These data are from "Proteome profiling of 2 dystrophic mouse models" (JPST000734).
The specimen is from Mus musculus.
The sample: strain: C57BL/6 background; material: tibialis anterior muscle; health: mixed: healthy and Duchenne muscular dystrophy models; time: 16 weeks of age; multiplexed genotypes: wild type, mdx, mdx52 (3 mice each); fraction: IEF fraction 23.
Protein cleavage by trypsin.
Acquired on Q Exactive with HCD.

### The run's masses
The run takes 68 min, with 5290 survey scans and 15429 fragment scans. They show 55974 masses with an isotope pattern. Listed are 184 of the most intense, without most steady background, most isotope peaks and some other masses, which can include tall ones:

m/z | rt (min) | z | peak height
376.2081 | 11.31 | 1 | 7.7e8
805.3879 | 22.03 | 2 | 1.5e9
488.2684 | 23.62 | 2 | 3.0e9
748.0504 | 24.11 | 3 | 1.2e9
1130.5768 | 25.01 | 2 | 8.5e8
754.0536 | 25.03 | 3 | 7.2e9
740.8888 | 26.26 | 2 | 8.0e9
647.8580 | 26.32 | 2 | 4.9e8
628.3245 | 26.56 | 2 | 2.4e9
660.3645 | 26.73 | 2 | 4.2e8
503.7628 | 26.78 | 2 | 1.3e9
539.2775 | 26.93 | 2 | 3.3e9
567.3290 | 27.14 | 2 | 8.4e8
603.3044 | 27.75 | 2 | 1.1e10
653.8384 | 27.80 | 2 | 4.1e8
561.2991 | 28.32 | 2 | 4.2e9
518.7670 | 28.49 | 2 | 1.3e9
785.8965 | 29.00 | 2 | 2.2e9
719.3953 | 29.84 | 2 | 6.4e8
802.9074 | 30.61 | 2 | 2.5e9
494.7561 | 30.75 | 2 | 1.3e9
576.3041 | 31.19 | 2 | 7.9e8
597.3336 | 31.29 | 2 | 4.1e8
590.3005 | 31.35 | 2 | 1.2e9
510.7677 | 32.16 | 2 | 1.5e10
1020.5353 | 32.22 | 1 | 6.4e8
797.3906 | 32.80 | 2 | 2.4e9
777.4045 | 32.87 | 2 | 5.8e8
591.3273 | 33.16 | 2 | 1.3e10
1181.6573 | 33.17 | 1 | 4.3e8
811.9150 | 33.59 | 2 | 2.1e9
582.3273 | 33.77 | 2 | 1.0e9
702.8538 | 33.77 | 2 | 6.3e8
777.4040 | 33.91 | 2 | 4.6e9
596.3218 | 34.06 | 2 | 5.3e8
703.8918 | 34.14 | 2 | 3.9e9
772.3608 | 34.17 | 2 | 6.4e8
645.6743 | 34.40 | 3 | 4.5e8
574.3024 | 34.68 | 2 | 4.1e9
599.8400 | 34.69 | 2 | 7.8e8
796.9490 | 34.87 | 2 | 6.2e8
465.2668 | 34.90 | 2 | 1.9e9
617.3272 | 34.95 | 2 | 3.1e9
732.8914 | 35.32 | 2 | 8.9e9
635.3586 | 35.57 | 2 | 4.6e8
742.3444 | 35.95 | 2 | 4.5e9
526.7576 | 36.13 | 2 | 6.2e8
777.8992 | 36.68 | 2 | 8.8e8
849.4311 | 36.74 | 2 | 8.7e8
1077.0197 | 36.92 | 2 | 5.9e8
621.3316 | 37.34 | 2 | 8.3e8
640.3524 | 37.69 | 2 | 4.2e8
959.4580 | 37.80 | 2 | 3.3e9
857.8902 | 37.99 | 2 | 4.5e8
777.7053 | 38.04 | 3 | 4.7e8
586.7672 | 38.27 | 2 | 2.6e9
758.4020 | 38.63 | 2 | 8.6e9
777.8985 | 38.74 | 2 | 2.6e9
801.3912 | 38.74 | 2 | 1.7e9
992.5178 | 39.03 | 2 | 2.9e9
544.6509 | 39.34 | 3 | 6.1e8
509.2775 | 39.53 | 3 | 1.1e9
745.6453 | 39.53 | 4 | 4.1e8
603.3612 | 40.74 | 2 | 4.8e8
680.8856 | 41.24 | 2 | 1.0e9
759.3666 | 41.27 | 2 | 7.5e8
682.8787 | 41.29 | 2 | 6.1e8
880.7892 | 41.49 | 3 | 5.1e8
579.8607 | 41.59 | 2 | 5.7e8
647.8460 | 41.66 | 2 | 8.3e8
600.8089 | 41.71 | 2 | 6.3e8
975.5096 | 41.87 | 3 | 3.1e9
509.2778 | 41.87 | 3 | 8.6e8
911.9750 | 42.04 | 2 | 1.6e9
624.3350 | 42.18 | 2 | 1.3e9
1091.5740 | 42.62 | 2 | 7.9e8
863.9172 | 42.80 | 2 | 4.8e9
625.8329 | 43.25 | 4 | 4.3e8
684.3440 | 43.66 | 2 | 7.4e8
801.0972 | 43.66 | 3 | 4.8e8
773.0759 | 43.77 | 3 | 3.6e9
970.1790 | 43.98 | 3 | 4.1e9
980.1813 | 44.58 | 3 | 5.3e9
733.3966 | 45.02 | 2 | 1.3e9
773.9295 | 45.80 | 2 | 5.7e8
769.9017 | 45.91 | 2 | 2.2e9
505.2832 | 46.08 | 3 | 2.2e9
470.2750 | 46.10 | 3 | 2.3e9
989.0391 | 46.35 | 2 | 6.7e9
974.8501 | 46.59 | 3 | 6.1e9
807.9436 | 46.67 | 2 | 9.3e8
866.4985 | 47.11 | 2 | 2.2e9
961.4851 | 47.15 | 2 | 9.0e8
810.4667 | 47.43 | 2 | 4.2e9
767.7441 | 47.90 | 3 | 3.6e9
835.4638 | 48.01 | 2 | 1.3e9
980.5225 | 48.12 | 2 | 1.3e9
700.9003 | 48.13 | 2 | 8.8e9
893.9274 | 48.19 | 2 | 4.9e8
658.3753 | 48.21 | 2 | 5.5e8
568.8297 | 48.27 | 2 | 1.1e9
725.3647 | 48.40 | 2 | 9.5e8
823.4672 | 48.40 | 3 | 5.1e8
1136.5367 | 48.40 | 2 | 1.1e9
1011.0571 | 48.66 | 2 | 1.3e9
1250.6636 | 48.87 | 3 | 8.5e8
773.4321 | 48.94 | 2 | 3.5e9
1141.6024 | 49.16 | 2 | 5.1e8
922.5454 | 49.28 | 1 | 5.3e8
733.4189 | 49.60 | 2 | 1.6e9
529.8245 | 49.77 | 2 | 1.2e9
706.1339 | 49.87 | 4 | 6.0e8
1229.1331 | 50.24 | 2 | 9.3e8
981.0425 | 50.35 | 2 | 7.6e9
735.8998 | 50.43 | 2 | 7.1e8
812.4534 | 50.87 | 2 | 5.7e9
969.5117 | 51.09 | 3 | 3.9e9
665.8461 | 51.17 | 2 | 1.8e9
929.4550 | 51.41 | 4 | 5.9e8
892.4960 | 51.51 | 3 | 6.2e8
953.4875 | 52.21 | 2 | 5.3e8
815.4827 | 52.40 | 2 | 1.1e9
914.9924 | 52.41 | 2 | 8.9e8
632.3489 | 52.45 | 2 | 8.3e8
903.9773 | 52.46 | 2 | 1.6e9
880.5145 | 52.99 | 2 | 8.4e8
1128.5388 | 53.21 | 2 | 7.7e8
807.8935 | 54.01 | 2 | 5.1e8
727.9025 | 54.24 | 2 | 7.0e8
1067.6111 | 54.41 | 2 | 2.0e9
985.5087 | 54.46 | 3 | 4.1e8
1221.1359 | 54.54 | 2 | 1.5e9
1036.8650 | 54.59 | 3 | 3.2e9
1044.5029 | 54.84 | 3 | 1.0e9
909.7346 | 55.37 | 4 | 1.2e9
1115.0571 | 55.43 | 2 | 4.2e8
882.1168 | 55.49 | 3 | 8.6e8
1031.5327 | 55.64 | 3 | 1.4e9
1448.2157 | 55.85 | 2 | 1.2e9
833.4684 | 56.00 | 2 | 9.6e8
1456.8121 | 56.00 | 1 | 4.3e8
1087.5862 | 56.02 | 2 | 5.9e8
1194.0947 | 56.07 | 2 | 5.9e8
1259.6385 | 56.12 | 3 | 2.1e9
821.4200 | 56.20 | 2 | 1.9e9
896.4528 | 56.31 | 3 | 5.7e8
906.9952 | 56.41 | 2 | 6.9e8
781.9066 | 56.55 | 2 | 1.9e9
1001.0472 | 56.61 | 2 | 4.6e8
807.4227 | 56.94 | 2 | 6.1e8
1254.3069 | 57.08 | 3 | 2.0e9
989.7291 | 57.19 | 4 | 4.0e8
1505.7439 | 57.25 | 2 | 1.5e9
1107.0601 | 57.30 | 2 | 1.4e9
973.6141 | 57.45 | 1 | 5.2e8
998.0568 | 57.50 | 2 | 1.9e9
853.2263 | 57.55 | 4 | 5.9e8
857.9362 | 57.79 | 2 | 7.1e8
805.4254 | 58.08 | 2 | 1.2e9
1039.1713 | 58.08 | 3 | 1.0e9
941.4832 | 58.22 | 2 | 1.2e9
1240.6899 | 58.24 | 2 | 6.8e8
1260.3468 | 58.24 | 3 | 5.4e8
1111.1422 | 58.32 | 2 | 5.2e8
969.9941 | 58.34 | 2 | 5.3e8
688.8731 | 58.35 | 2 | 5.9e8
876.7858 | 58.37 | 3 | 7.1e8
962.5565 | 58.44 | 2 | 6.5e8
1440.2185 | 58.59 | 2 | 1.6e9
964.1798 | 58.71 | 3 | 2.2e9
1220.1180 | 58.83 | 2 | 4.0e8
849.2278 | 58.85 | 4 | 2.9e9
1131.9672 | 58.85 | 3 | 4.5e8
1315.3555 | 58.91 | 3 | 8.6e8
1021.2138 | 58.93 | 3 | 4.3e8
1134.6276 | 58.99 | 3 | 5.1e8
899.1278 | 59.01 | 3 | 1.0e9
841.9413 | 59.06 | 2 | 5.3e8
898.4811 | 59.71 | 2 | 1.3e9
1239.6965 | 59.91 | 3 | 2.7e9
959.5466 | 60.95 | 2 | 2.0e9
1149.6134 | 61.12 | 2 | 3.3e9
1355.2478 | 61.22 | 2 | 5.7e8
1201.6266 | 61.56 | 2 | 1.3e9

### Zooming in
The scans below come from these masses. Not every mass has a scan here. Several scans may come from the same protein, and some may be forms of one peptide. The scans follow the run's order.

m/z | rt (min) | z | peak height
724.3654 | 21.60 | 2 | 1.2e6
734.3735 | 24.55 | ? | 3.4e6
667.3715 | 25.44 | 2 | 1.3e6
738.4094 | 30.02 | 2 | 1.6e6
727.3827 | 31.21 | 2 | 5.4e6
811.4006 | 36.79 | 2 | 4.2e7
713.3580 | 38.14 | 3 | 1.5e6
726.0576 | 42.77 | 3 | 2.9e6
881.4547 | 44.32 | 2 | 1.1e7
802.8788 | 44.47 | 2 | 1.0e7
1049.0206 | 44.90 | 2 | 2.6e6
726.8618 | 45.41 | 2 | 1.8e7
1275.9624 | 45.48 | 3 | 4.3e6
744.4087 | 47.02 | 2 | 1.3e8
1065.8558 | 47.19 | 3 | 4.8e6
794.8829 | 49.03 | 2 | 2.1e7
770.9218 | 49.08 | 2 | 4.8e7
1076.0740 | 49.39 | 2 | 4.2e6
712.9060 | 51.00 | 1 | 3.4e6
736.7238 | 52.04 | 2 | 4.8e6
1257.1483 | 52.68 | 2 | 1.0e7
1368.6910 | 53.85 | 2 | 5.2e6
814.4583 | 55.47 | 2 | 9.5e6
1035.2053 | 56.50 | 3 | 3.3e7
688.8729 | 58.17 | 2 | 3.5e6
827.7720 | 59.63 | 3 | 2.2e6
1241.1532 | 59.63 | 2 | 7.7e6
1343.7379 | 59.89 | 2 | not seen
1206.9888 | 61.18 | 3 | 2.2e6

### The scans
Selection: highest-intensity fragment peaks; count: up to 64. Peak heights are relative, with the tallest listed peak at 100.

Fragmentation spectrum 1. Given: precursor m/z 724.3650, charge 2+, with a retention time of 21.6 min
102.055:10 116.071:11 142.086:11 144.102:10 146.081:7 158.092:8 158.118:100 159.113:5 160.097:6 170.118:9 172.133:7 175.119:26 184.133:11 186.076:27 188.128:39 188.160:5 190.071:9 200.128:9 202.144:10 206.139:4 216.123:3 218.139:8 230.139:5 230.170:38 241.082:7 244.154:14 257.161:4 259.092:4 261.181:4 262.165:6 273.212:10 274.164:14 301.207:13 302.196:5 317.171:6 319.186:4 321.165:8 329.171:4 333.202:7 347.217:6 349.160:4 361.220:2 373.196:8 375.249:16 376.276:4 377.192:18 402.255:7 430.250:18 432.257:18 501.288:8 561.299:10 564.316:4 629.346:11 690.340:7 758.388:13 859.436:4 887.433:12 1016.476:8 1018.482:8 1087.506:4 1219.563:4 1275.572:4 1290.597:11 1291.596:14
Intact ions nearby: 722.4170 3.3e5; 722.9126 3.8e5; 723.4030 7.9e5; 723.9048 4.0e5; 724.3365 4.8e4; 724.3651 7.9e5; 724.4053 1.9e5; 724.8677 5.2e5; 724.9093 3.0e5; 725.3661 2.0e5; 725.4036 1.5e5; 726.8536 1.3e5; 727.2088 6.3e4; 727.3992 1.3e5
Peak labels: 102.055: Imm-E, 158.092: y1-NH3, 175.119: y1, 230.170: whole tag, 257.161: y2-NH3, 273.212: a1, 301.207: b1, 361.220: y3, 402.255: a2, 430.250: b2, 432.257: y4, 501.288: b3, 561.299: y5, 629.346: b4, 690.340: y6, 758.388: b5, 859.436: a6, 887.433: b6, 1016.476: b7, 1018.482: y9, 1087.506: b8
Ranking:
  [+229.1629]-AEAQEEEASVR, probability 99%

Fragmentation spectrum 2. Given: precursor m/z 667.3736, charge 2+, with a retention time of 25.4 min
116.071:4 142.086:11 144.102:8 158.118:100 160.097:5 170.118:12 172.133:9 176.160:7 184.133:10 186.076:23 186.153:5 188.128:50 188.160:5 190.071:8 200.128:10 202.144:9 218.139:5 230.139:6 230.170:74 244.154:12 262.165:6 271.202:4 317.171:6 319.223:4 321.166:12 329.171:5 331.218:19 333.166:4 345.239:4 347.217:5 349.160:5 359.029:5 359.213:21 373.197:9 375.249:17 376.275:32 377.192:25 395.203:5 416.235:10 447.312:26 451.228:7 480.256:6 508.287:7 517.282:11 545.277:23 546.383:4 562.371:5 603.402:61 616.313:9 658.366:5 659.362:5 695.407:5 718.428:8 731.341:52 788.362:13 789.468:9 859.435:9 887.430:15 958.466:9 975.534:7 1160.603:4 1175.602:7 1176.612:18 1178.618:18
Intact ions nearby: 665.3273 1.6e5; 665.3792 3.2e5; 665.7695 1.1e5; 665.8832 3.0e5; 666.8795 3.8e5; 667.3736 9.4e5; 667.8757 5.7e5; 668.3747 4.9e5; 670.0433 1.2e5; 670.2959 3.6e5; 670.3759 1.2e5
Peak labels: 230.170: whole tag, 331.218: a1, 359.213: b1, 376.275: y1, 416.235: b2, 447.312: y2, 517.282: a3, 545.277: b3, 546.383: y3, 603.402: y4, 616.313: b4, 658.366: precursor-H2O^2, 718.428: y5, 731.341: b5, 788.362: b6, 789.468: y6, 859.435: a7, 887.430: b7, 958.466: b8, 975.534: y8
Ranking:
  [+229.1629]-EGEAN[+0.9840]GVAK[+229.1629], probability 99%

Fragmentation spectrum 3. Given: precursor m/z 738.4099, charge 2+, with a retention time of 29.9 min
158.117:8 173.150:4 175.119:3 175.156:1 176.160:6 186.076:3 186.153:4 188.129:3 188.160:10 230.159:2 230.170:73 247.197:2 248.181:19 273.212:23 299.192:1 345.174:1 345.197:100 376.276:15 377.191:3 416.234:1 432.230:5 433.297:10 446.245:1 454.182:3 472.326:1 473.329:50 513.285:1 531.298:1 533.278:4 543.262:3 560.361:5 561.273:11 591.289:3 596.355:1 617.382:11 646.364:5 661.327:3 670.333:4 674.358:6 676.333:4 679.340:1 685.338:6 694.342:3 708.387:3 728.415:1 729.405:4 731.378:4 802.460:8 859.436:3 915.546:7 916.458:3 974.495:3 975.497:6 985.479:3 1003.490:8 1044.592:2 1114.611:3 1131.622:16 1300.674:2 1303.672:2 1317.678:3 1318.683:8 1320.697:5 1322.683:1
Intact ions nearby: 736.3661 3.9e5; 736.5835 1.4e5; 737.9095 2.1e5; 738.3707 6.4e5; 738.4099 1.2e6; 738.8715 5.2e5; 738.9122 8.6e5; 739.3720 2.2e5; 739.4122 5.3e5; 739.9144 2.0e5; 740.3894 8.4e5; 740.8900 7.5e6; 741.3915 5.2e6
Peak labels: 230.170: whole tag, 345.197: b1, 376.276: y1, 432.230: b2, 473.329: y2, 533.278: a3, 543.262: b3-H2O, 560.361: y3, 561.273: b3, 617.382: y4, 646.364: a4, 674.358: b4, 728.415: y5-NH3, 729.405: precursor-H2O^2, 731.378: b5, 802.460: y6, 859.436: b6, 915.546: y7, 916.458: b7, 975.497: a8, 985.479: b8-H2O, 1003.490: b8, 1044.592: y8, 1131.622: y9
Ranking:
  [+229.1629]-N[+0.9840]SELGQGSPK[+229.1629], probability 99%

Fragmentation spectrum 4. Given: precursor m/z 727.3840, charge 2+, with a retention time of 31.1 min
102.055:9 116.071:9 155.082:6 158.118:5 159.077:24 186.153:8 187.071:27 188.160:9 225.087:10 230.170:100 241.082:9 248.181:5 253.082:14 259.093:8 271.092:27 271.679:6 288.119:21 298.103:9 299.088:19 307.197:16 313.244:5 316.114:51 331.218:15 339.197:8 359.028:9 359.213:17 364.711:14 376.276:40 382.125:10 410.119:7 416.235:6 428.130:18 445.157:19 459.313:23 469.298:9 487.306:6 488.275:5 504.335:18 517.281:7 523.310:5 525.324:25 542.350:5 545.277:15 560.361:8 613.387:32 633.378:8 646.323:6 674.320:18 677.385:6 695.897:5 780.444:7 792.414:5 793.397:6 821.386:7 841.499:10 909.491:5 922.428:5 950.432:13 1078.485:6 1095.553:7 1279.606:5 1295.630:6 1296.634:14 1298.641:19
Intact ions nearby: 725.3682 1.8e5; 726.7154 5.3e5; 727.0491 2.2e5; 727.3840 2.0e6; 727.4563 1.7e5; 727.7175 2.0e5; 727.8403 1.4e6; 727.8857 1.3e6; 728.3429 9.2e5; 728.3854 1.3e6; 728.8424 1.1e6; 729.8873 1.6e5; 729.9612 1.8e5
Peak labels: 102.055: Imm-E, 230.170: whole tag, 298.103: int GEE-H2O, 316.114: int GEE, 331.218: a1, 359.213: b1, 376.276: y1, 416.235: b2, 487.306: y2-NH3, 504.335: y2, 517.281: a3, 545.277: b3, 633.378: y3, 646.323: a4, 674.320: b4, 780.444: y4, 793.397: a5, 821.386: b5, 909.491: y5, 950.432: b6, 1078.485: b7, 1095.553: y7
Ranking:
  [+229.1629]-Q[+0.9840]GEEFEQK[+229.1629], probability 99%

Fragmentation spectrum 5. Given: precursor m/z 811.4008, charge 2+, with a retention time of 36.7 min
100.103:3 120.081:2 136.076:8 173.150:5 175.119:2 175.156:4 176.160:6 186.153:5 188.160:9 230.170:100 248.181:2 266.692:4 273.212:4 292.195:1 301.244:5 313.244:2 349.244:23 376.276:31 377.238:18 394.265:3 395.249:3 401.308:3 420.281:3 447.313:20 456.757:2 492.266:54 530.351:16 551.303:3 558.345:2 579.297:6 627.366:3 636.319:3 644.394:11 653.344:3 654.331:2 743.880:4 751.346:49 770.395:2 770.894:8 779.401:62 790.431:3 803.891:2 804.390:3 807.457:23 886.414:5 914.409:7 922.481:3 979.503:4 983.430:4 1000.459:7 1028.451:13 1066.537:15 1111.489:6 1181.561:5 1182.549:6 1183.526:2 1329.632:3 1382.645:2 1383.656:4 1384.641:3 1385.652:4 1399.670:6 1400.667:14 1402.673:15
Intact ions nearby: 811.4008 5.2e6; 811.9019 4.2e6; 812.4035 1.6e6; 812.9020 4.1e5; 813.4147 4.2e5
Peak labels: 120.081: Imm-F, 136.076: Imm-Y, 230.170: whole tag, 349.244: a1, 376.276: y1, 377.238: b1, 447.313: y2, 492.266: b2, 530.351: y3-CH4SO, 551.303: a3, 579.297: b3, 636.319: b4, 644.394: y4-CH4SO, 751.346: b5, 779.401: precursor-CH4SO^2, 807.457: y5-CH4SO, 886.414: a6, 914.409: b6, 922.481: y6-CH4SO, 979.503: y7-CH4SO, 1000.459: a7, 1028.451: b7, 1066.537: y8-CH4SO, 1111.489: b8-CH4SO, 1181.561: y9-CH4SO
Ranking:
  [+229.1629]-FDSGDYNM[+15.9949]AK[+229.1629], probability 99%

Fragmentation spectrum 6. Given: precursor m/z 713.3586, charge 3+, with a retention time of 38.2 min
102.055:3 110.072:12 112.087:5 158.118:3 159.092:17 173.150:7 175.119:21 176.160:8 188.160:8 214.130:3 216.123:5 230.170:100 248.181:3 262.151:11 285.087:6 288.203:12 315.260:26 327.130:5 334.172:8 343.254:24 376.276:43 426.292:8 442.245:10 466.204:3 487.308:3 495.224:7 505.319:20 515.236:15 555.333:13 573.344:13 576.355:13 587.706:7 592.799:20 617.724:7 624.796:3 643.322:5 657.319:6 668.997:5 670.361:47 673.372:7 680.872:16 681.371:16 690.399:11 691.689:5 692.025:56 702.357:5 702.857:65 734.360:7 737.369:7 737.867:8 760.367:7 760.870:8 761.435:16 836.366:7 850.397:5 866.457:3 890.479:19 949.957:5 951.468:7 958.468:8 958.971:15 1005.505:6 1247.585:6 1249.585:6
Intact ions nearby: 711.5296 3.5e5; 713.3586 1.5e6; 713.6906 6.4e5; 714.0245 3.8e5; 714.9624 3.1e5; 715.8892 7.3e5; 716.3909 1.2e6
Peak labels: 102.055: Imm-E, 112.087: Imm-R-NH3, 159.092: Imm-W, 230.170: whole tag, 315.260: a1, 343.254: b1, 376.276: y1, 426.292: b2-CH4SO, 487.308: y2-H2O, 505.319: y2, 515.236: int N[+0.9840]GRW, 555.333: b3-CH4SO, 576.355: y3, 624.796: b8^2, 670.361: b4-CH4SO, 673.372: y4-NH3, 690.399: y4, 692.025: precursor-CH4SO^3, 702.857: y10^2, 734.360: b4, 760.367: y11^2, 760.870: y11^2+i, 761.435: y5, 890.479: y6, 1005.505: y7
Ranking:
  [+229.1629]-LM[+15.9949]EN[+0.9840]GRWDEANAEK[+229.1629], probability 99%

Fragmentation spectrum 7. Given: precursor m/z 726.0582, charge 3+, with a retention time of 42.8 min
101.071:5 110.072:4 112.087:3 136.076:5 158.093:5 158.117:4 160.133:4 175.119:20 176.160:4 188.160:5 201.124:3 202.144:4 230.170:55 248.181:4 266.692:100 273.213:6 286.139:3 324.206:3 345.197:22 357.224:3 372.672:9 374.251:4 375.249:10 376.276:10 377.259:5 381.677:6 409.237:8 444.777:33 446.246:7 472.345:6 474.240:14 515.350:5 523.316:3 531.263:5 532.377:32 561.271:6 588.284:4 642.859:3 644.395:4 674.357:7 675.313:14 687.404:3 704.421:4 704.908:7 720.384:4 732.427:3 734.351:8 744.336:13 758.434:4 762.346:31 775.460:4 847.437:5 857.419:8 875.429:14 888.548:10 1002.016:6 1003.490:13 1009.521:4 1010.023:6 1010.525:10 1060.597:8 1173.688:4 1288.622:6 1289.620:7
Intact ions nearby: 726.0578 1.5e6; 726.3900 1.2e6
Peak labels: 101.071: Imm-Q, 112.087: Imm-R-NH3, 158.093: y1-NH3, 175.119: y1, 201.124: int SI, 230.170: whole tag, 266.692: y2^2, 286.139: int LGD, 324.206: y3^2, 345.197: b1, 444.777: y6^2, 446.246: a2, 474.240: b2, 515.350: y2-NH3, 532.377: y2, 561.271: b3, 642.859: y10-NH3^2, 675.313: b4, 687.404: y4-NH3, 704.421: y4, 720.384: precursor-NH3^3, 734.351: a5, 744.336: b5-H2O, 758.434: y5-NH3, 762.346: b5, 775.460: y5, 847.437: a6, 857.419: b6-H2O, 875.429: b6, 888.548: y6, 1003.490: b7, 1060.597: y8, 1173.688: y9, 1288.622: b10, 1289.620: b10+i
Ranking:
  [+229.1629]-DESNSIQLGDLAGN[+0.9840]K[+229.1629]R, probability 99%

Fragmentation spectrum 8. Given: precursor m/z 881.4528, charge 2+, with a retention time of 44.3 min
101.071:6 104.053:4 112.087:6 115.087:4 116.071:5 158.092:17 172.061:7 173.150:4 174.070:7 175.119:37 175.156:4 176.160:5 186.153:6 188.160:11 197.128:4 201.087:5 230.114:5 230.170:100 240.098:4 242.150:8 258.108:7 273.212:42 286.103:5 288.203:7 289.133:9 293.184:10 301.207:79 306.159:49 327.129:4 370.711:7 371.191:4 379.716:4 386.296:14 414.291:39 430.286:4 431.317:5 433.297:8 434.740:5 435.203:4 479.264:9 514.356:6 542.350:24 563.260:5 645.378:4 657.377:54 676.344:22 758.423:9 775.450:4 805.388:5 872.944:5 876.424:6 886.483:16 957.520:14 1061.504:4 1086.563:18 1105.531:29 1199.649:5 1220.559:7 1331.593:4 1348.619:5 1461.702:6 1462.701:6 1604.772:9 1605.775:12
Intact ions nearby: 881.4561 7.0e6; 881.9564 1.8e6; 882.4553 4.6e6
Peak labels: 101.071: Imm-Q, 104.053: Imm-M, 112.087: Imm-R-NH3, 158.092: y1-NH3, 175.119: y1, 201.087: int AE, 230.114: int TQ, 230.170: whole tag, 240.098: int QE-H2O, 242.150: int LQ, 258.108: int QE, 273.212: a1, 289.133: y2-NH3, 301.207: b1, 306.159: y2, 371.191: int EIQ, 386.296: a2, 414.291: b2, 435.203: y3, 514.356: a3, 542.350: b3, 563.260: y4, 657.377: b4, 676.344: y5, 758.423: b5, 805.388: y6, 872.944: precursor-NH3^2, 876.424: y7, 886.483: b6, 957.520: b7, 1086.563: b8, 1105.531: y9, 1199.649: b9, 1220.559: y10, 1331.593: y11-NH3, 1348.619: y11, 1461.702: y12, 1462.701: y12+i
Ranking:
  [+229.1629]-ALQDTQAEIQEMR, probability 99%

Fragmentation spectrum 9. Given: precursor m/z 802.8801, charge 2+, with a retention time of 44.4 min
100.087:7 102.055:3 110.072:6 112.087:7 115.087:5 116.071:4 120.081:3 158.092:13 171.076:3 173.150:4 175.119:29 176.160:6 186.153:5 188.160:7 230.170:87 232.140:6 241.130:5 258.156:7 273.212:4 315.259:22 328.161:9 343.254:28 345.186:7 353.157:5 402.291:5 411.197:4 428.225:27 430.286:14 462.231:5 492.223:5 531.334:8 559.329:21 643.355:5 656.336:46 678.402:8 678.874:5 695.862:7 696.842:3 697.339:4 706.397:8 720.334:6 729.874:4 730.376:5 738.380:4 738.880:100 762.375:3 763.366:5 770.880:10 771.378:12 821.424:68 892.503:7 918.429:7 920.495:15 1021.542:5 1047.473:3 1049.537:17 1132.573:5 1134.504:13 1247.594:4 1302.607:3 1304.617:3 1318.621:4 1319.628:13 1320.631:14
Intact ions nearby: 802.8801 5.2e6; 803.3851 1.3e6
Peak labels: 102.055: Imm-E, 112.087: Imm-R-NH3, 120.081: Imm-F, 158.092: y1-NH3, 175.119: y1, 230.170: whole tag, 258.156: y2-CH4SO, 315.259: a1, 343.254: b1, 345.186: y3-CH4SO, 402.291: a2, 430.286: b2, 492.223: y4-CH4SO, 531.334: a3, 559.329: b3, 678.402: a4, 706.397: b4, 720.334: y6-CH4SO, 770.880: precursor-CH4SO^2, 771.378: precursor-CH4SO^2+i, 821.424: b5, 892.503: a6, 920.495: b6, 1021.542: a7, 1049.537: b7, 1132.573: b8-CH4SO
Ranking:
  [+229.1629]-LSEFDVEM[+15.9949]SM[+15.9949]R, probability 99%

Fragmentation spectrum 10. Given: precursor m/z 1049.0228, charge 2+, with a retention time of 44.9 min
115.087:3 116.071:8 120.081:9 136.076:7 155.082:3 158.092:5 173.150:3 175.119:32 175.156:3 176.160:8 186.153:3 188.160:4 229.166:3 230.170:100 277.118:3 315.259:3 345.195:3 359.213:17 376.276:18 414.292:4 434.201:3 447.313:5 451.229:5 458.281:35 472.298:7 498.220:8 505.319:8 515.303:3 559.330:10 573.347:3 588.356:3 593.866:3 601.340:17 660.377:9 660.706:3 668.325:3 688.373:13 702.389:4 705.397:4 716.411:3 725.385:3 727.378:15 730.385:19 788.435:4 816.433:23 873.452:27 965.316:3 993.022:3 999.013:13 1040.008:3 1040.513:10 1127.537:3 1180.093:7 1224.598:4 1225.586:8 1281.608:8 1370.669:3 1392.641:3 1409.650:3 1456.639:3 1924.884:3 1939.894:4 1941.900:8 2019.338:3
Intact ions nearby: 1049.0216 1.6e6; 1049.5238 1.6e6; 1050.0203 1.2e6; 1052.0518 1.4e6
Peak labels: 120.081: Imm-F, 136.076: Imm-Y, 155.082: int GP, 158.092: y1-NH3, 175.119: y1, 230.170: whole tag, 277.118: int FE, 434.201: y3-NH3, 451.229: y3, 458.281: b1, 498.220: int PPSSE, 559.330: b2, 660.377: a3, 688.373: b3, 727.378: y5, 788.435: a4, 816.433: b4, 873.452: b5, 1040.008: precursor-H2O^2, 1040.513: precursor-NH3^2, 1127.537: y9, 1224.598: y10, 1281.608: y11, 1370.669: b10, 1392.641: y12-NH3
Ranking:
  [+229.1629]-K[+100.0160]TEQGPPSSEYIFER, probability 90%

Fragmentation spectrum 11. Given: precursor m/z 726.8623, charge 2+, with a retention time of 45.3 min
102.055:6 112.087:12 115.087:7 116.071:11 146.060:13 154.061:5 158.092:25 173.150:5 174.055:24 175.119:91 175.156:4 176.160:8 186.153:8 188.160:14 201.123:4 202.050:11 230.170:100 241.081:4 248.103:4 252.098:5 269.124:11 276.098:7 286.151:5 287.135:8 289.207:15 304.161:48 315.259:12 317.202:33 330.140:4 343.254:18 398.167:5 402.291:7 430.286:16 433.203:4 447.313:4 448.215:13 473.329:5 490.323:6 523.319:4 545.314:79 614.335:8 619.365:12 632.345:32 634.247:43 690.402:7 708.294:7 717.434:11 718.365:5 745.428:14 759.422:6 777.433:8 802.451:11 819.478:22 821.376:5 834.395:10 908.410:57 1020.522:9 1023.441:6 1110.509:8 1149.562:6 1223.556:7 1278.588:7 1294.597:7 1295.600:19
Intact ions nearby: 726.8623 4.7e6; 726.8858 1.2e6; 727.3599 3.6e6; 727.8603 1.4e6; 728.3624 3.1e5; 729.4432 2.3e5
Peak labels: 102.055: Imm-E, 112.087: Imm-R-NH3, 158.092: y1-NH3, 175.119: y1, 201.123: int SL, 230.170: whole tag, 248.103: int GW[+31.9898]-CO, 276.098: int GW[+31.9898], 286.151: y2-H2O, 287.135: y2-NH3, 289.207: a1, 304.161: y2, 317.202: b1, 402.291: a2, 430.286: b2, 433.203: y3, 545.314: b3, 614.335: b4-H2O, 632.345: b4, 634.247: y4-NH3, 708.294: y5, 717.434: a5, 745.428: b5, 802.451: b6, 821.376: y6, 908.410: y7, 1020.522: b7, 1023.441: y8, 1149.562: b8
Ranking:
  [+229.1629]-SLDSLGW[+31.9898]EER, probability 90%

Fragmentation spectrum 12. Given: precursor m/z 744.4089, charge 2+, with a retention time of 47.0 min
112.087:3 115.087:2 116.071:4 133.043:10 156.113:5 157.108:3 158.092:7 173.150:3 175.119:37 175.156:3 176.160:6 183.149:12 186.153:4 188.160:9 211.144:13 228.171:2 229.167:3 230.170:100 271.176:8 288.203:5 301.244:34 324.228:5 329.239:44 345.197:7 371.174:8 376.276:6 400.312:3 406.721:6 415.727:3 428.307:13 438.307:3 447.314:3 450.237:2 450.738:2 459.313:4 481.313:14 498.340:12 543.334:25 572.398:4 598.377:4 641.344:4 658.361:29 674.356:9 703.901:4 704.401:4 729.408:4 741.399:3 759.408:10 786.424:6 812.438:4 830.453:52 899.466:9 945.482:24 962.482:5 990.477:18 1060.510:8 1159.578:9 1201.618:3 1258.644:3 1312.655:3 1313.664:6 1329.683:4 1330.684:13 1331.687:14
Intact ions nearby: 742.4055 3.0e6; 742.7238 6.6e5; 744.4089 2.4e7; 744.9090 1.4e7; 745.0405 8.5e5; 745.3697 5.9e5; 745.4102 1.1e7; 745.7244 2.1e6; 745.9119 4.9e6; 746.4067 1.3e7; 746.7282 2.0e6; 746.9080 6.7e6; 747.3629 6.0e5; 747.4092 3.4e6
Peak labels: 112.087: Imm-R-NH3, 133.043: Imm-C(cam), 157.108: y1-H2O, 158.092: y1-NH3, 175.119: y1, 183.149: int PL-CO, 211.144: int PL, 230.170: whole tag, 271.176: y2-NH3, 288.203: y2, 301.244: a1, 324.228: int PLL, 329.239: b1, 371.174: int C[+57.0215]PL, 400.312: a2, 415.727: y7^2, 428.307: b2, 481.313: y4-NH3, 498.340: y4, 543.334: b3, 641.344: y5-NH3, 658.361: b4, 729.408: y6, 741.399: b5-H2O, 759.408: b5, 812.438: b6-H2O, 830.453: b6, 945.482: y8, 962.482: a7, 990.477: b7, 1060.510: y9, 1159.578: y10
Ranking:
  [+229.1629]-VVDDTAC[+57.0215]PLLR, probability 99%

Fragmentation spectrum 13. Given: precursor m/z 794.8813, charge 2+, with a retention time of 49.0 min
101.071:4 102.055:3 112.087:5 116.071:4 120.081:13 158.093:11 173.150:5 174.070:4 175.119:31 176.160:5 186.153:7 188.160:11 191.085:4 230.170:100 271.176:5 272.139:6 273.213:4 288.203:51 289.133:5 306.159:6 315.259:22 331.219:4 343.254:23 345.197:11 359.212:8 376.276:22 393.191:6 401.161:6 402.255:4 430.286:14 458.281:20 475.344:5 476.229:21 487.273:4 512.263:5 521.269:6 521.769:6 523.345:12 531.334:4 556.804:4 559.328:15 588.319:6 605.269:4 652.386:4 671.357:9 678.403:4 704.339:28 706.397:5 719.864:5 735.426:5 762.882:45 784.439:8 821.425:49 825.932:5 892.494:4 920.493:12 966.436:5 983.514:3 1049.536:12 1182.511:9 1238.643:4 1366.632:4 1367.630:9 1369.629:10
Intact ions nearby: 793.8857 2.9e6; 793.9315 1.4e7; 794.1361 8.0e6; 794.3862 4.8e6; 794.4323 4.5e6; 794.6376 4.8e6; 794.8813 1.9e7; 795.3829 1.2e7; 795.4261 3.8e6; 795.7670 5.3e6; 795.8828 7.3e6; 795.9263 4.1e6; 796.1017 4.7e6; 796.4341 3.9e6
Against scan 9, this peptide measures about 16.00 Da lighter. The peaks in common include scan 9's b1, b2, b3, b4, b5, b6, b7 and y1.
Peak labels: 102.055: Imm-E, 112.087: Imm-R-NH3, 120.081: Imm-F, 158.093: y1-NH3, 175.119: y1, 230.170: whole tag, 289.133: y2-NH3, 306.159: y2, 315.259: a1, 343.254: b1, 393.191: y3, 430.286: b2, 476.229: y4-CH4SO, 531.334: a3, 559.328: b3, 605.269: y5-CH4SO, 678.403: a4, 704.339: y6-CH4SO, 706.397: b4, 762.882: precursor-CH4SO^2, 821.425: b5, 892.494: a6, 920.493: b6, 966.436: y8-CH4SO, 1049.536: b7, 1182.511: y10-CH4SO
Ranking:
  [+229.1629]-LSEFDVEM[+15.9949]SMR, probability 99%

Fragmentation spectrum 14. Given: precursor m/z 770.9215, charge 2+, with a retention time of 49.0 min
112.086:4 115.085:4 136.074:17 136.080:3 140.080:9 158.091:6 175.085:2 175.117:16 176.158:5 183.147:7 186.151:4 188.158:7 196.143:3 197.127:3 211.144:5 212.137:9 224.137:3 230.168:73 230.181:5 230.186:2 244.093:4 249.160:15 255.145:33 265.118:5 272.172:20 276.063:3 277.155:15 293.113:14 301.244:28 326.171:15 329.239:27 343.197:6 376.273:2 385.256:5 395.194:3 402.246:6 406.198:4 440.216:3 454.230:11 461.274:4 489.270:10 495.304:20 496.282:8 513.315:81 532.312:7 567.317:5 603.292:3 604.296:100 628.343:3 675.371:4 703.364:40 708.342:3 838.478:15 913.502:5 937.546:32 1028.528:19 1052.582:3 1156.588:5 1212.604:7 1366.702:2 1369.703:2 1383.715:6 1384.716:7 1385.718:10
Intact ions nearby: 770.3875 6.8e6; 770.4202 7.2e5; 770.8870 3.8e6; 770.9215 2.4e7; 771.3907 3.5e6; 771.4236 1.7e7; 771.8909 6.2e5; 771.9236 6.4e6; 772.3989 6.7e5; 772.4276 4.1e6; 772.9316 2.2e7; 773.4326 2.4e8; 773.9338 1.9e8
Peak labels: 112.086: Imm-R-NH3, 158.091: y1-NH3, 175.117: y1, 183.147: int PL-CO, 197.127: int VP, 211.144: int PL, 230.168: whole tag, 244.093: int DQ, 255.145: y2-NH3, 272.172: y2, 276.063: int C[+57.0215]D, 301.244: a1, 326.171: int PLD, 329.239: b1, 385.256: y3, 454.230: int PLDQ, 461.274: a2, 489.270: b2, 495.304: y4-H2O, 513.315: y4, 567.317: int PLDQL, 604.296: b3, 628.343: y5, 675.371: a4, 703.364: b4, 838.478: y7, 913.502: b6, 937.546: y8, 1028.528: b7, 1052.582: y9, 1156.588: b8, 1212.604: y10
Ranking:
  [+229.1629]-VC[+57.0215]DVPLDQLPR, probability 99%

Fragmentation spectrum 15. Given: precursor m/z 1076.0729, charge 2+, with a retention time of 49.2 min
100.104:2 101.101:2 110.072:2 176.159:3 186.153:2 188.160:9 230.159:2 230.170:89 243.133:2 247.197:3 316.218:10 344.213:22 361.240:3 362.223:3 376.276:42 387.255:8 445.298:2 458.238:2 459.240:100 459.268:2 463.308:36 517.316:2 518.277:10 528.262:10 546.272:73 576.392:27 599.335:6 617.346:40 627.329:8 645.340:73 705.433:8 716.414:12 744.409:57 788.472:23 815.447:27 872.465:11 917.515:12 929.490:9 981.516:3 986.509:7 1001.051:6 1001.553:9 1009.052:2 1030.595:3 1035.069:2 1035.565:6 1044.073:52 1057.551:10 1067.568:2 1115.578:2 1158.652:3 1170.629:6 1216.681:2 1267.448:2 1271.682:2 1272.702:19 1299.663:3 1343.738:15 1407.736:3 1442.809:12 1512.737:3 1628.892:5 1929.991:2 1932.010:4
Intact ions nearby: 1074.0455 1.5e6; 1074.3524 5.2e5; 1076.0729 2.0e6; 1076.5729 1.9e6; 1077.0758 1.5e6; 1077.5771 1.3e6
Peak labels: 230.170: whole tag, 243.133: int IE, 316.218: a1, 344.213: b1, 376.276: y1, 445.298: y2-H2O, 459.240: b2, 463.308: y2, 518.277: a3, 528.262: b3-H2O, 546.272: b3, 576.392: y3, 617.346: a4, 627.329: b4-H2O, 645.340: b4, 705.433: y4, 716.414: a5, 744.409: b5, 788.472: y5-CH4SO, 815.447: b6, 872.465: b7, 917.515: y6-CH4SO, 929.490: b8, 981.516: y6, 986.509: b9, 1030.595: y7-CH4SO, 1044.073: precursor-CH4SO^2, 1057.551: b10, 1067.568: precursor-NH3^2, 1158.652: y9-CH4SO, 1170.629: b11, 1271.682: a12, 1272.702: y11-CH4SO, 1299.663: b12, 1343.738: y12-CH4SO, 1407.736: y12, 1442.809: y13-CH4SO
Ranking:
  [+229.1629]-NDSVVAGGGAIEM[+15.9949]ELSK[+229.1629], probability 99%

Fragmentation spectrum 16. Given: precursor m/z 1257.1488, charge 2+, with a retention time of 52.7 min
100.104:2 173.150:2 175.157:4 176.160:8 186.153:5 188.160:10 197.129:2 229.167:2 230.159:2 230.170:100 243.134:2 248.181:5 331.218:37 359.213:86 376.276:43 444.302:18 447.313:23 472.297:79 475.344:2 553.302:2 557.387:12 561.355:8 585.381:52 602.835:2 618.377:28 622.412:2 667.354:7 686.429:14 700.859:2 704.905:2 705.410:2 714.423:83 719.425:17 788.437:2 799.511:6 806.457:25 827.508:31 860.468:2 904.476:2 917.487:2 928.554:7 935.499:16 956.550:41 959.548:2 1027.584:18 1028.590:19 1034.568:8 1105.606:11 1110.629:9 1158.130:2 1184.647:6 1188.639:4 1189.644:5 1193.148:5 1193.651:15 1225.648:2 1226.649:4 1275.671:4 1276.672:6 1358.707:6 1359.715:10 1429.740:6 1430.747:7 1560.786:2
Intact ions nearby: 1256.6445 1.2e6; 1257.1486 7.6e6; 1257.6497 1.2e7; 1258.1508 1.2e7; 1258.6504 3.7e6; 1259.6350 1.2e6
Peak labels: 230.170: whole tag, 243.134: int LE, 331.218: a1, 359.213: b1, 376.276: y1, 444.302: a2, 447.313: y2, 472.297: b2, 553.302: y9^2, 557.387: a3, 561.355: y3, 585.381: b3, 618.377: y4, 686.429: a4, 714.423: b4, 719.425: y5, 799.511: a5, 806.457: y6, 827.508: b5, 917.487: y7-H2O, 928.554: a6, 935.499: y7, 956.550: b6, 1027.584: b7, 1028.590: b7+i, 1034.568: y8, 1105.606: y9, 1110.629: b8-CH4SO, 1188.639: y10-CH4SO, 1189.644: y10-CH4SO+i, 1275.671: y11-CH4SO, 1276.672: y11-CH4SO+i, 1560.786: b12-H2O
Ranking:
  [+229.1629]-ELLELEAM[+15.9949]SM[+15.9949]AVESTGNAK[+229.1629], probability 99%

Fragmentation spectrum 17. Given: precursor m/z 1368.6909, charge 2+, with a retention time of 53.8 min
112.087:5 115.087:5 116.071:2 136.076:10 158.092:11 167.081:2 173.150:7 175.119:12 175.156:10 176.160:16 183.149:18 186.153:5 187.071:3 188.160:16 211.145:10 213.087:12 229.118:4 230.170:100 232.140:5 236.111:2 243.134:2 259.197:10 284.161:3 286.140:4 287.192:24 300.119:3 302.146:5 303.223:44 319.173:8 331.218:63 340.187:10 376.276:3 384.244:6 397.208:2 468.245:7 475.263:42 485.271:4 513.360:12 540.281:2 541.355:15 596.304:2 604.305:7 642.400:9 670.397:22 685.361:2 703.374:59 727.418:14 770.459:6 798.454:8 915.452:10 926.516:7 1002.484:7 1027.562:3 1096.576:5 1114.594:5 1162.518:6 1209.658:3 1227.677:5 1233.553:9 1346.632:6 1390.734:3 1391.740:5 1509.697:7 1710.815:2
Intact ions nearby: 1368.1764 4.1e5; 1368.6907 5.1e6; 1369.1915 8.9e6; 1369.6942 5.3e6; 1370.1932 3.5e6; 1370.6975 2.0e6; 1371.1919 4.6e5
Peak labels: 112.087: Imm-R-NH3, 136.076: Imm-Y, 158.092: y1-NH3, 175.119: y1, 183.149: int PL-CO, 187.071: int EG, 211.145: int PL, 213.087: int PD, 229.118: int VE, 230.170: whole tag, 232.140: y2, 243.134: int LE, 286.140: int VEG, 300.119: int SPD, 302.146: y3-NH3, 303.223: a1, 319.173: y3, 331.218: b1, 340.187: int PLE, 397.208: int PLEG, 468.245: int PLEGA, 475.263: y5, 513.360: a3, 541.355: b3, 596.304: int PLEGAQ, 604.305: y6, 642.400: a4, 670.397: b4, 685.361: y7-H2O, 703.374: y7, 727.418: b5, 770.459: a6, 798.454: b6, 915.452: y9, 926.516: b7, 1002.484: y10, 1027.562: b8, 1096.576: b9-H2O, 1114.594: b9, 1162.518: y11, 1209.658: b10-H2O, 1227.677: b10, 1233.553: y12, 1346.632: y13, 1390.734: b11, 1509.697: y14
Ranking:
  [+229.1629]-TPLEGAQTSIYLAC[+57.0215]SPDVEGVSGR, probability 99%

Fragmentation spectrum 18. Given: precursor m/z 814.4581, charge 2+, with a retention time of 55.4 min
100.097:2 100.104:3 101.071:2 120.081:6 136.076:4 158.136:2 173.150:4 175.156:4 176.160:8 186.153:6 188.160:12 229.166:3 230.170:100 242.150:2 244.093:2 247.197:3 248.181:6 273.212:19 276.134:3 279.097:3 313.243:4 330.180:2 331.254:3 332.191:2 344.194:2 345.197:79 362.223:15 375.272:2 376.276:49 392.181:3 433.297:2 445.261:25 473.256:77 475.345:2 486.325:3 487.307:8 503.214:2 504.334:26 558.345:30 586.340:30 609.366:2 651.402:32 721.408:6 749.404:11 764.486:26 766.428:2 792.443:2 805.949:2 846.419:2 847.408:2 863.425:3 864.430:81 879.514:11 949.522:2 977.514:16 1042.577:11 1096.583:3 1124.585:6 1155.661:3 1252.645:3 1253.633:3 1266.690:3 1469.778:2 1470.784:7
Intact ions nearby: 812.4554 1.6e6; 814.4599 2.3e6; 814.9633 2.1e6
Peak labels: 101.071: Imm-Q, 120.081: Imm-F, 136.076: Imm-Y, 230.170: whole tag, 242.150: int QI, 276.134: int FQ, 279.097: int YD, 345.197: b1, 376.276: y1, 392.181: int IYD, 445.261: a2, 473.256: b2, 486.325: y2-H2O, 487.307: y2-NH3, 504.334: y2, 558.345: a3, 586.340: b3, 651.402: y3, 721.408: a4, 749.404: b4, 764.486: y4, 805.949: precursor-NH3^2, 846.419: b5-H2O, 847.408: b5-NH3, 864.430: b5, 879.514: y5, 949.522: a6, 977.514: b6, 1042.577: y6, 1096.583: a7, 1124.585: b7, 1155.661: y7, 1252.645: b8, 1266.690: y8-NH3
Ranking:
  [+229.1629]-DQIYDIFQK[+229.1629], probability 99%

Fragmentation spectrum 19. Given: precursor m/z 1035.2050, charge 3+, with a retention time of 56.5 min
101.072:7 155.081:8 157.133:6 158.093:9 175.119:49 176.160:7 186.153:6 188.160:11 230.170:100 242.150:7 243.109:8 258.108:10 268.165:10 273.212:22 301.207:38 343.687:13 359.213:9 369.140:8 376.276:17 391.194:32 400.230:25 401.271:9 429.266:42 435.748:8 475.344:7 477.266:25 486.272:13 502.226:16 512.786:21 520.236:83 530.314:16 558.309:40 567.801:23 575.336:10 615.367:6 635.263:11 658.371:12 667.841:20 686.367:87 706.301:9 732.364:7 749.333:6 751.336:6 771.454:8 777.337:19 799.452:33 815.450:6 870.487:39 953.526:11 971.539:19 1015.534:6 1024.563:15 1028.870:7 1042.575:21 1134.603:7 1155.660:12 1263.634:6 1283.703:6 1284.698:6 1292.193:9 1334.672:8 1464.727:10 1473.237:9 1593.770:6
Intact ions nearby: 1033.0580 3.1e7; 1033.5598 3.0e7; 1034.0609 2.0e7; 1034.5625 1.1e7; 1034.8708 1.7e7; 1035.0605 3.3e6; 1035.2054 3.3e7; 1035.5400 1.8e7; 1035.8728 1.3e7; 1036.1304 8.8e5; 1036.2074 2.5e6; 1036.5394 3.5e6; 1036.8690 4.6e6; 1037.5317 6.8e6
Peak labels: 101.072: Imm-Q, 158.093: y1-NH3, 175.119: y1, 230.170: whole tag, 242.150: int QL, 243.109: int QN, 258.108: int QE, 273.212: a1, 301.207: b1, 391.194: y3, 401.271: a2, 429.266: b2, 502.226: y4-H2O, 520.236: y4, 530.314: a3, 558.309: b3, 567.801: y8^2, 615.367: int K[+229.1629]AAD, 635.263: y5, 658.371: a4, 667.841: y10^2, 686.367: b4, 706.301: y6, 732.364: y11^2, 771.454: a5, 777.337: y7, 799.452: b5, 870.487: b6, 953.526: b7-H2O, 971.539: b7, 1024.563: b8-H2O, 1028.870: precursor-H2O^3, 1042.575: b8, 1134.603: y8, 1155.660: b9, 1263.634: y9, 1292.193: b20^2, 1334.672: y10
Ranking:
  [+229.1629]-AQEQLATALQNLEEAEK[+229.1629]AADESER as its M+1 isotope, probability 98%

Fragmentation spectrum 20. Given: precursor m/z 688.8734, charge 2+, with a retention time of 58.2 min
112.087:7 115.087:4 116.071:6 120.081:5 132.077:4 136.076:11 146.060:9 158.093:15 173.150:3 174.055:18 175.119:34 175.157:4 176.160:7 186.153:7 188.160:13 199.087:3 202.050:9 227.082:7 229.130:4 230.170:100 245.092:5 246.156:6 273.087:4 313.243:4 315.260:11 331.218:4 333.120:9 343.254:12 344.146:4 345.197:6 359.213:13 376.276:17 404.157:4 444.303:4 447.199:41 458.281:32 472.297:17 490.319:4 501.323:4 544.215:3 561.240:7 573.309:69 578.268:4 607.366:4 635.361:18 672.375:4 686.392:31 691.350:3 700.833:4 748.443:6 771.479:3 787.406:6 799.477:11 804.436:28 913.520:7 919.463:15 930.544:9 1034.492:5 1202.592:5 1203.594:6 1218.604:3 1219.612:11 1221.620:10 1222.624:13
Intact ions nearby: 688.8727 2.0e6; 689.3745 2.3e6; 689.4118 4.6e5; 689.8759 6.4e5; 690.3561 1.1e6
Peak labels: 112.087: Imm-R-NH3, 158.093: y1-NH3, 175.119: y1, 229.130: y2-NH3, 230.170: whole tag, 246.156: y2, 315.260: a1, 333.120: int NW[+31.9898], 343.254: b1, 344.146: int DDL, 404.157: int NW[+31.9898]A, 447.199: y3-NH3, 458.281: b2, 561.240: y4-NH3, 573.309: b3, 578.268: y4, 686.392: b4, 691.350: y5, 771.479: a5, 787.406: y6-NH3, 799.477: b5, 804.436: y6, 913.520: b6, 919.463: y7, 1034.492: y8
Ranking:
  [+229.1629]-LDDLINW[+31.9898]AR, probability 90%

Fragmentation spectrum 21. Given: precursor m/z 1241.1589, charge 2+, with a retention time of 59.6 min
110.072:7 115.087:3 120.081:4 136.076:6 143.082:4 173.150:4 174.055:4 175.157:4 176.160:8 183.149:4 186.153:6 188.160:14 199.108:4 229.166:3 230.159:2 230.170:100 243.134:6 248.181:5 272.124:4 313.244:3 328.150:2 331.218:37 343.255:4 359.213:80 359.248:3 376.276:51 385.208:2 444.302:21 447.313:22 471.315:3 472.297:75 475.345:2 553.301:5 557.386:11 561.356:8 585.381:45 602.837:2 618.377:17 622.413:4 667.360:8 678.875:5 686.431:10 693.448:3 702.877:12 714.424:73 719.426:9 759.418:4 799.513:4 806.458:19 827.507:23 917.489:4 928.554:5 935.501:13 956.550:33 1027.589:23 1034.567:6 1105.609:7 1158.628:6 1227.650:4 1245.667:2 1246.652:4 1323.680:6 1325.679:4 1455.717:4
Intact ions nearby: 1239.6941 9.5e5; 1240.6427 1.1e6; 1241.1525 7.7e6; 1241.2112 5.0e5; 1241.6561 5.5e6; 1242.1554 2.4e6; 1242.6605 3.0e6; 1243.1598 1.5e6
Against scan 16, this peptide measures about 31.98 Da lighter. Shared peaks include scan 16's y3, y4, y5, y6, y7, y8, y9 and y9^2.
Peak labels: 230.170: whole tag, 243.134: int LE, 331.218: a1, 359.213: b1, 359.248: y1-NH3, 376.276: y1, 444.302: a2, 447.313: y2, 472.297: b2, 553.301: y9^2, 557.386: a3, 561.356: y3, 585.381: b3, 618.377: y4, 686.431: a4, 714.424: b4, 719.426: y5, 799.513: a5, 806.458: y6, 827.507: b5, 917.489: y7-H2O, 928.554: a6, 935.501: y7, 956.550: b6, 1027.589: b7, 1034.567: y8, 1105.609: y9, 1158.628: b8, 1227.650: b9-H2O, 1245.667: b9, 1323.680: y11
Ranking:
  [+229.1629]-ELLELEAMSMAVESTGNAK[+229.1629], probability 99%

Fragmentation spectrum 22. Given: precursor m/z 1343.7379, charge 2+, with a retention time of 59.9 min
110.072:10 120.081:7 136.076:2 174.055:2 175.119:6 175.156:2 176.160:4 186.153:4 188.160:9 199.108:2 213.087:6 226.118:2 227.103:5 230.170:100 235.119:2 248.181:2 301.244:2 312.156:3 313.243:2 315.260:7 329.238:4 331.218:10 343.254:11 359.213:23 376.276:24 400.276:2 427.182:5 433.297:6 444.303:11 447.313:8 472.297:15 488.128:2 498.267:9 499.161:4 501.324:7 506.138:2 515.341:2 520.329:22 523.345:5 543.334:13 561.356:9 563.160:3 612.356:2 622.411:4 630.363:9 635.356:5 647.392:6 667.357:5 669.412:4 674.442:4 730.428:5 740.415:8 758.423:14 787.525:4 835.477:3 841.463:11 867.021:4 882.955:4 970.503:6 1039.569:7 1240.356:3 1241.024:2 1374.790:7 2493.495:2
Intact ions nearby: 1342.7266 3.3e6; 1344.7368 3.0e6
Peak labels: 120.081: Imm-F, 136.076: Imm-Y, 226.118: int GPA, 230.170: whole tag, 315.260: a1, 343.254: b1, 376.276: y1, 433.297: y2, 444.303: b2, 501.324: b3, 520.329: y3, 635.356: y4, 669.412: b5, 730.428: y5-H2O, 835.477: y6, 841.463: b7, 1039.569: y8
Ranking:
  [+229.1629]-LTGPAGDLTLNSYLGFSIDSGK[+229.1629] as its M+2 isotope, probability 99%

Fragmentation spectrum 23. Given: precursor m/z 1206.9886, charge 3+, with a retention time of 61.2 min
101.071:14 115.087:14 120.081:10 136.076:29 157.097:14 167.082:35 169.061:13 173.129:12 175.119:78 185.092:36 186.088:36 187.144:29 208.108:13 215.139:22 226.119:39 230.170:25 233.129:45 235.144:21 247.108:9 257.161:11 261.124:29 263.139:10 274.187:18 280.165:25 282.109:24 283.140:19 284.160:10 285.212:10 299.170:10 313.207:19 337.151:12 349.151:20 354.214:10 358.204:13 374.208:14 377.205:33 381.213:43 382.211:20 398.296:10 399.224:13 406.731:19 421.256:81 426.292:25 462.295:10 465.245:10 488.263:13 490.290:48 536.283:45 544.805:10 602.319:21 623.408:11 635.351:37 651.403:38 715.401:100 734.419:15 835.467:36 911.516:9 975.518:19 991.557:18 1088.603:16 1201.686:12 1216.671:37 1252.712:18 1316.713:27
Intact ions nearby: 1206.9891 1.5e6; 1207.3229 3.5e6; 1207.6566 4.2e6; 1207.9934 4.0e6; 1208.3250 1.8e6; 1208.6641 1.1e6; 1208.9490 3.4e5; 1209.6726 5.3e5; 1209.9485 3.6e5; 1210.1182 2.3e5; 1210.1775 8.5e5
Peak labels: 101.071: Imm-Q, 120.081: Imm-F, 136.076: Imm-Y, 157.097: int GV, 167.082: int PS-H2O, 175.119: y1, 185.092: int PS, 186.088: int GQ, 187.144: int IT-CO, 215.139: int IT, 226.119: int PQ, 230.170: whole tag, 233.129: int PY-CO, 235.144: int YV-CO, 257.161: y2-NH3, 261.124: int PY, 263.139: int YV, 274.187: y2, 283.140: int PQG, 299.170: int LGQ, 349.151: int GQY, 374.208: int PYL, 377.205: b1, 382.211: int PQGV, 399.224: int PSIT, 421.256: y3, 426.292: b2-CH4SO, 462.295: a2, 490.290: b2, 536.283: y4, 602.319: int PYLLD, 635.351: y5, 651.403: b4-CH4SO, 715.401: b4, 734.419: y6, 835.467: y7, 911.516: b6-CH4SO, 975.518: b6, 991.557: y9, 1088.603: b7, 1201.686: b8, 1216.671: y11, 1252.712: b9-CH4SO, 1316.713: b9
Ranking:
  [+229.1629]-M[+15.9949]LPQPYLLDPSITLGQYVQPQGVTVVDFVR, probability 99%

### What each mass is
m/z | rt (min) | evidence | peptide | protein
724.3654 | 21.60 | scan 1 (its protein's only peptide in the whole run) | [+229.1629]-AEAQEEEASVR | Wdr46 (rests on one peptide)
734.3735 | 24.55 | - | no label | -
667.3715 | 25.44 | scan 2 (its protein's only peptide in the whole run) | [+229.1629]-EGEAN[+0.9840]GVAK[+229.1629] | Stat1 (rests on one peptide)
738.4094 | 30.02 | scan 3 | [+229.1629]-N[+0.9840]SELGQGSPK[+229.1629] | Map4
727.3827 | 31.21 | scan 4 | [+229.1629]-Q[+0.9840]GEEFEQK[+229.1629] | Ak1
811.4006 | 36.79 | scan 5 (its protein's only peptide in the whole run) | [+229.1629]-FDSGDYNM[+15.9949]AK[+229.1629] | Arpp19 (or a close relative) (rests on one peptide)
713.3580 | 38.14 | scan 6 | [+229.1629]-LM[+15.9949]EN[+0.9840]GRWDEANAEK[+229.1629] | Osbp
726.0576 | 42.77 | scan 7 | [+229.1629]-DESNSIQLGDLAGN[+0.9840]K[+229.1629]R | Map4
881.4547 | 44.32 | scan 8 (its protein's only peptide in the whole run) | [+229.1629]-ALQDTQAEIQEMR | Sync (rests on one peptide)
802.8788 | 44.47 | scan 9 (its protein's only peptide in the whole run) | [+229.1629]-LSEFDVEM[+15.9949]SM[+15.9949]R | Thop1 (rests on one peptide)
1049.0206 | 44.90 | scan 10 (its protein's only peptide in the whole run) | [+229.1629]-K[+100.0160]TEQGPPSSEYIFER | Oat (rests on one peptide)
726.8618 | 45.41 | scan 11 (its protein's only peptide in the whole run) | [+229.1629]-SLDSLGW[+31.9898]EER | Pank4 (rests on one peptide)
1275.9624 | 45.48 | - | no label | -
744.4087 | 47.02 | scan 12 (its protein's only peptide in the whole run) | [+229.1629]-VVDDTAC[+57.0215]PLLR | Slc44a2 (rests on one peptide)
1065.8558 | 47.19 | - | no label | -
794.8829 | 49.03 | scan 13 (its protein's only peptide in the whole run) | [+229.1629]-LSEFDVEM[+15.9949]SMR | Thop1 (rests on one peptide)
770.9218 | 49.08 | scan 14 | [+229.1629]-VC[+57.0215]DVPLDQLPR | Bpgm
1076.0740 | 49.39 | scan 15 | [+229.1629]-NDSVVAGGGAIEM[+15.9949]ELSK[+229.1629] | Cct7
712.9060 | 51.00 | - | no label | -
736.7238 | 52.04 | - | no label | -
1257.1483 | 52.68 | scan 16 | [+229.1629]-ELLELEAM[+15.9949]SM[+15.9949]AVESTGNAK[+229.1629] | Mvp
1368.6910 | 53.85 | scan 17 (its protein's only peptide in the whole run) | [+229.1629]-TPLEGAQTSIYLAC[+57.0215]SPDVEGVSGR | Rdh14 (rests on one peptide)
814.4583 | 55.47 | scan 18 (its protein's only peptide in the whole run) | [+229.1629]-DQIYDIFQK[+229.1629] | Eif4a1 (rests on one peptide)
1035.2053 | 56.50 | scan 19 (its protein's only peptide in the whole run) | [+229.1629]-AQEQLATALQNLEEAEK[+229.1629]AADESER as its M+1 isotope | Tpm4 (rests on one peptide)
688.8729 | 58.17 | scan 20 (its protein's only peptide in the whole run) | [+229.1629]-LDDLINW[+31.9898]AR | Ndufs7 (rests on one peptide)
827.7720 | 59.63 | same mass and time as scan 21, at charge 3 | [+229.1629]-ELLELEAMSMAVESTGNAK[+229.1629] | Mvp
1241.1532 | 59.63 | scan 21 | [+229.1629]-ELLELEAMSMAVESTGNAK[+229.1629] | Mvp
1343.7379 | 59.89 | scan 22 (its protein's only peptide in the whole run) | [+229.1629]-LTGPAGDLTLNSYLGFSIDSGK[+229.1629] as its M+2 isotope | Itga7 (rests on one peptide)
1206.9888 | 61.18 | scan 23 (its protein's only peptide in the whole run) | [+229.1629]-M[+15.9949]LPQPYLLDPSITLGQYVQPQGVTVVDFVR | Tsfm (rests on one peptide)

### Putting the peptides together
- Scans 3 and 7: 2 peptides of Microtubule-associated protein (Map4, A0A0G2JFH2). These scans cover residues 587-596 and 621-636 of its 1441 residues.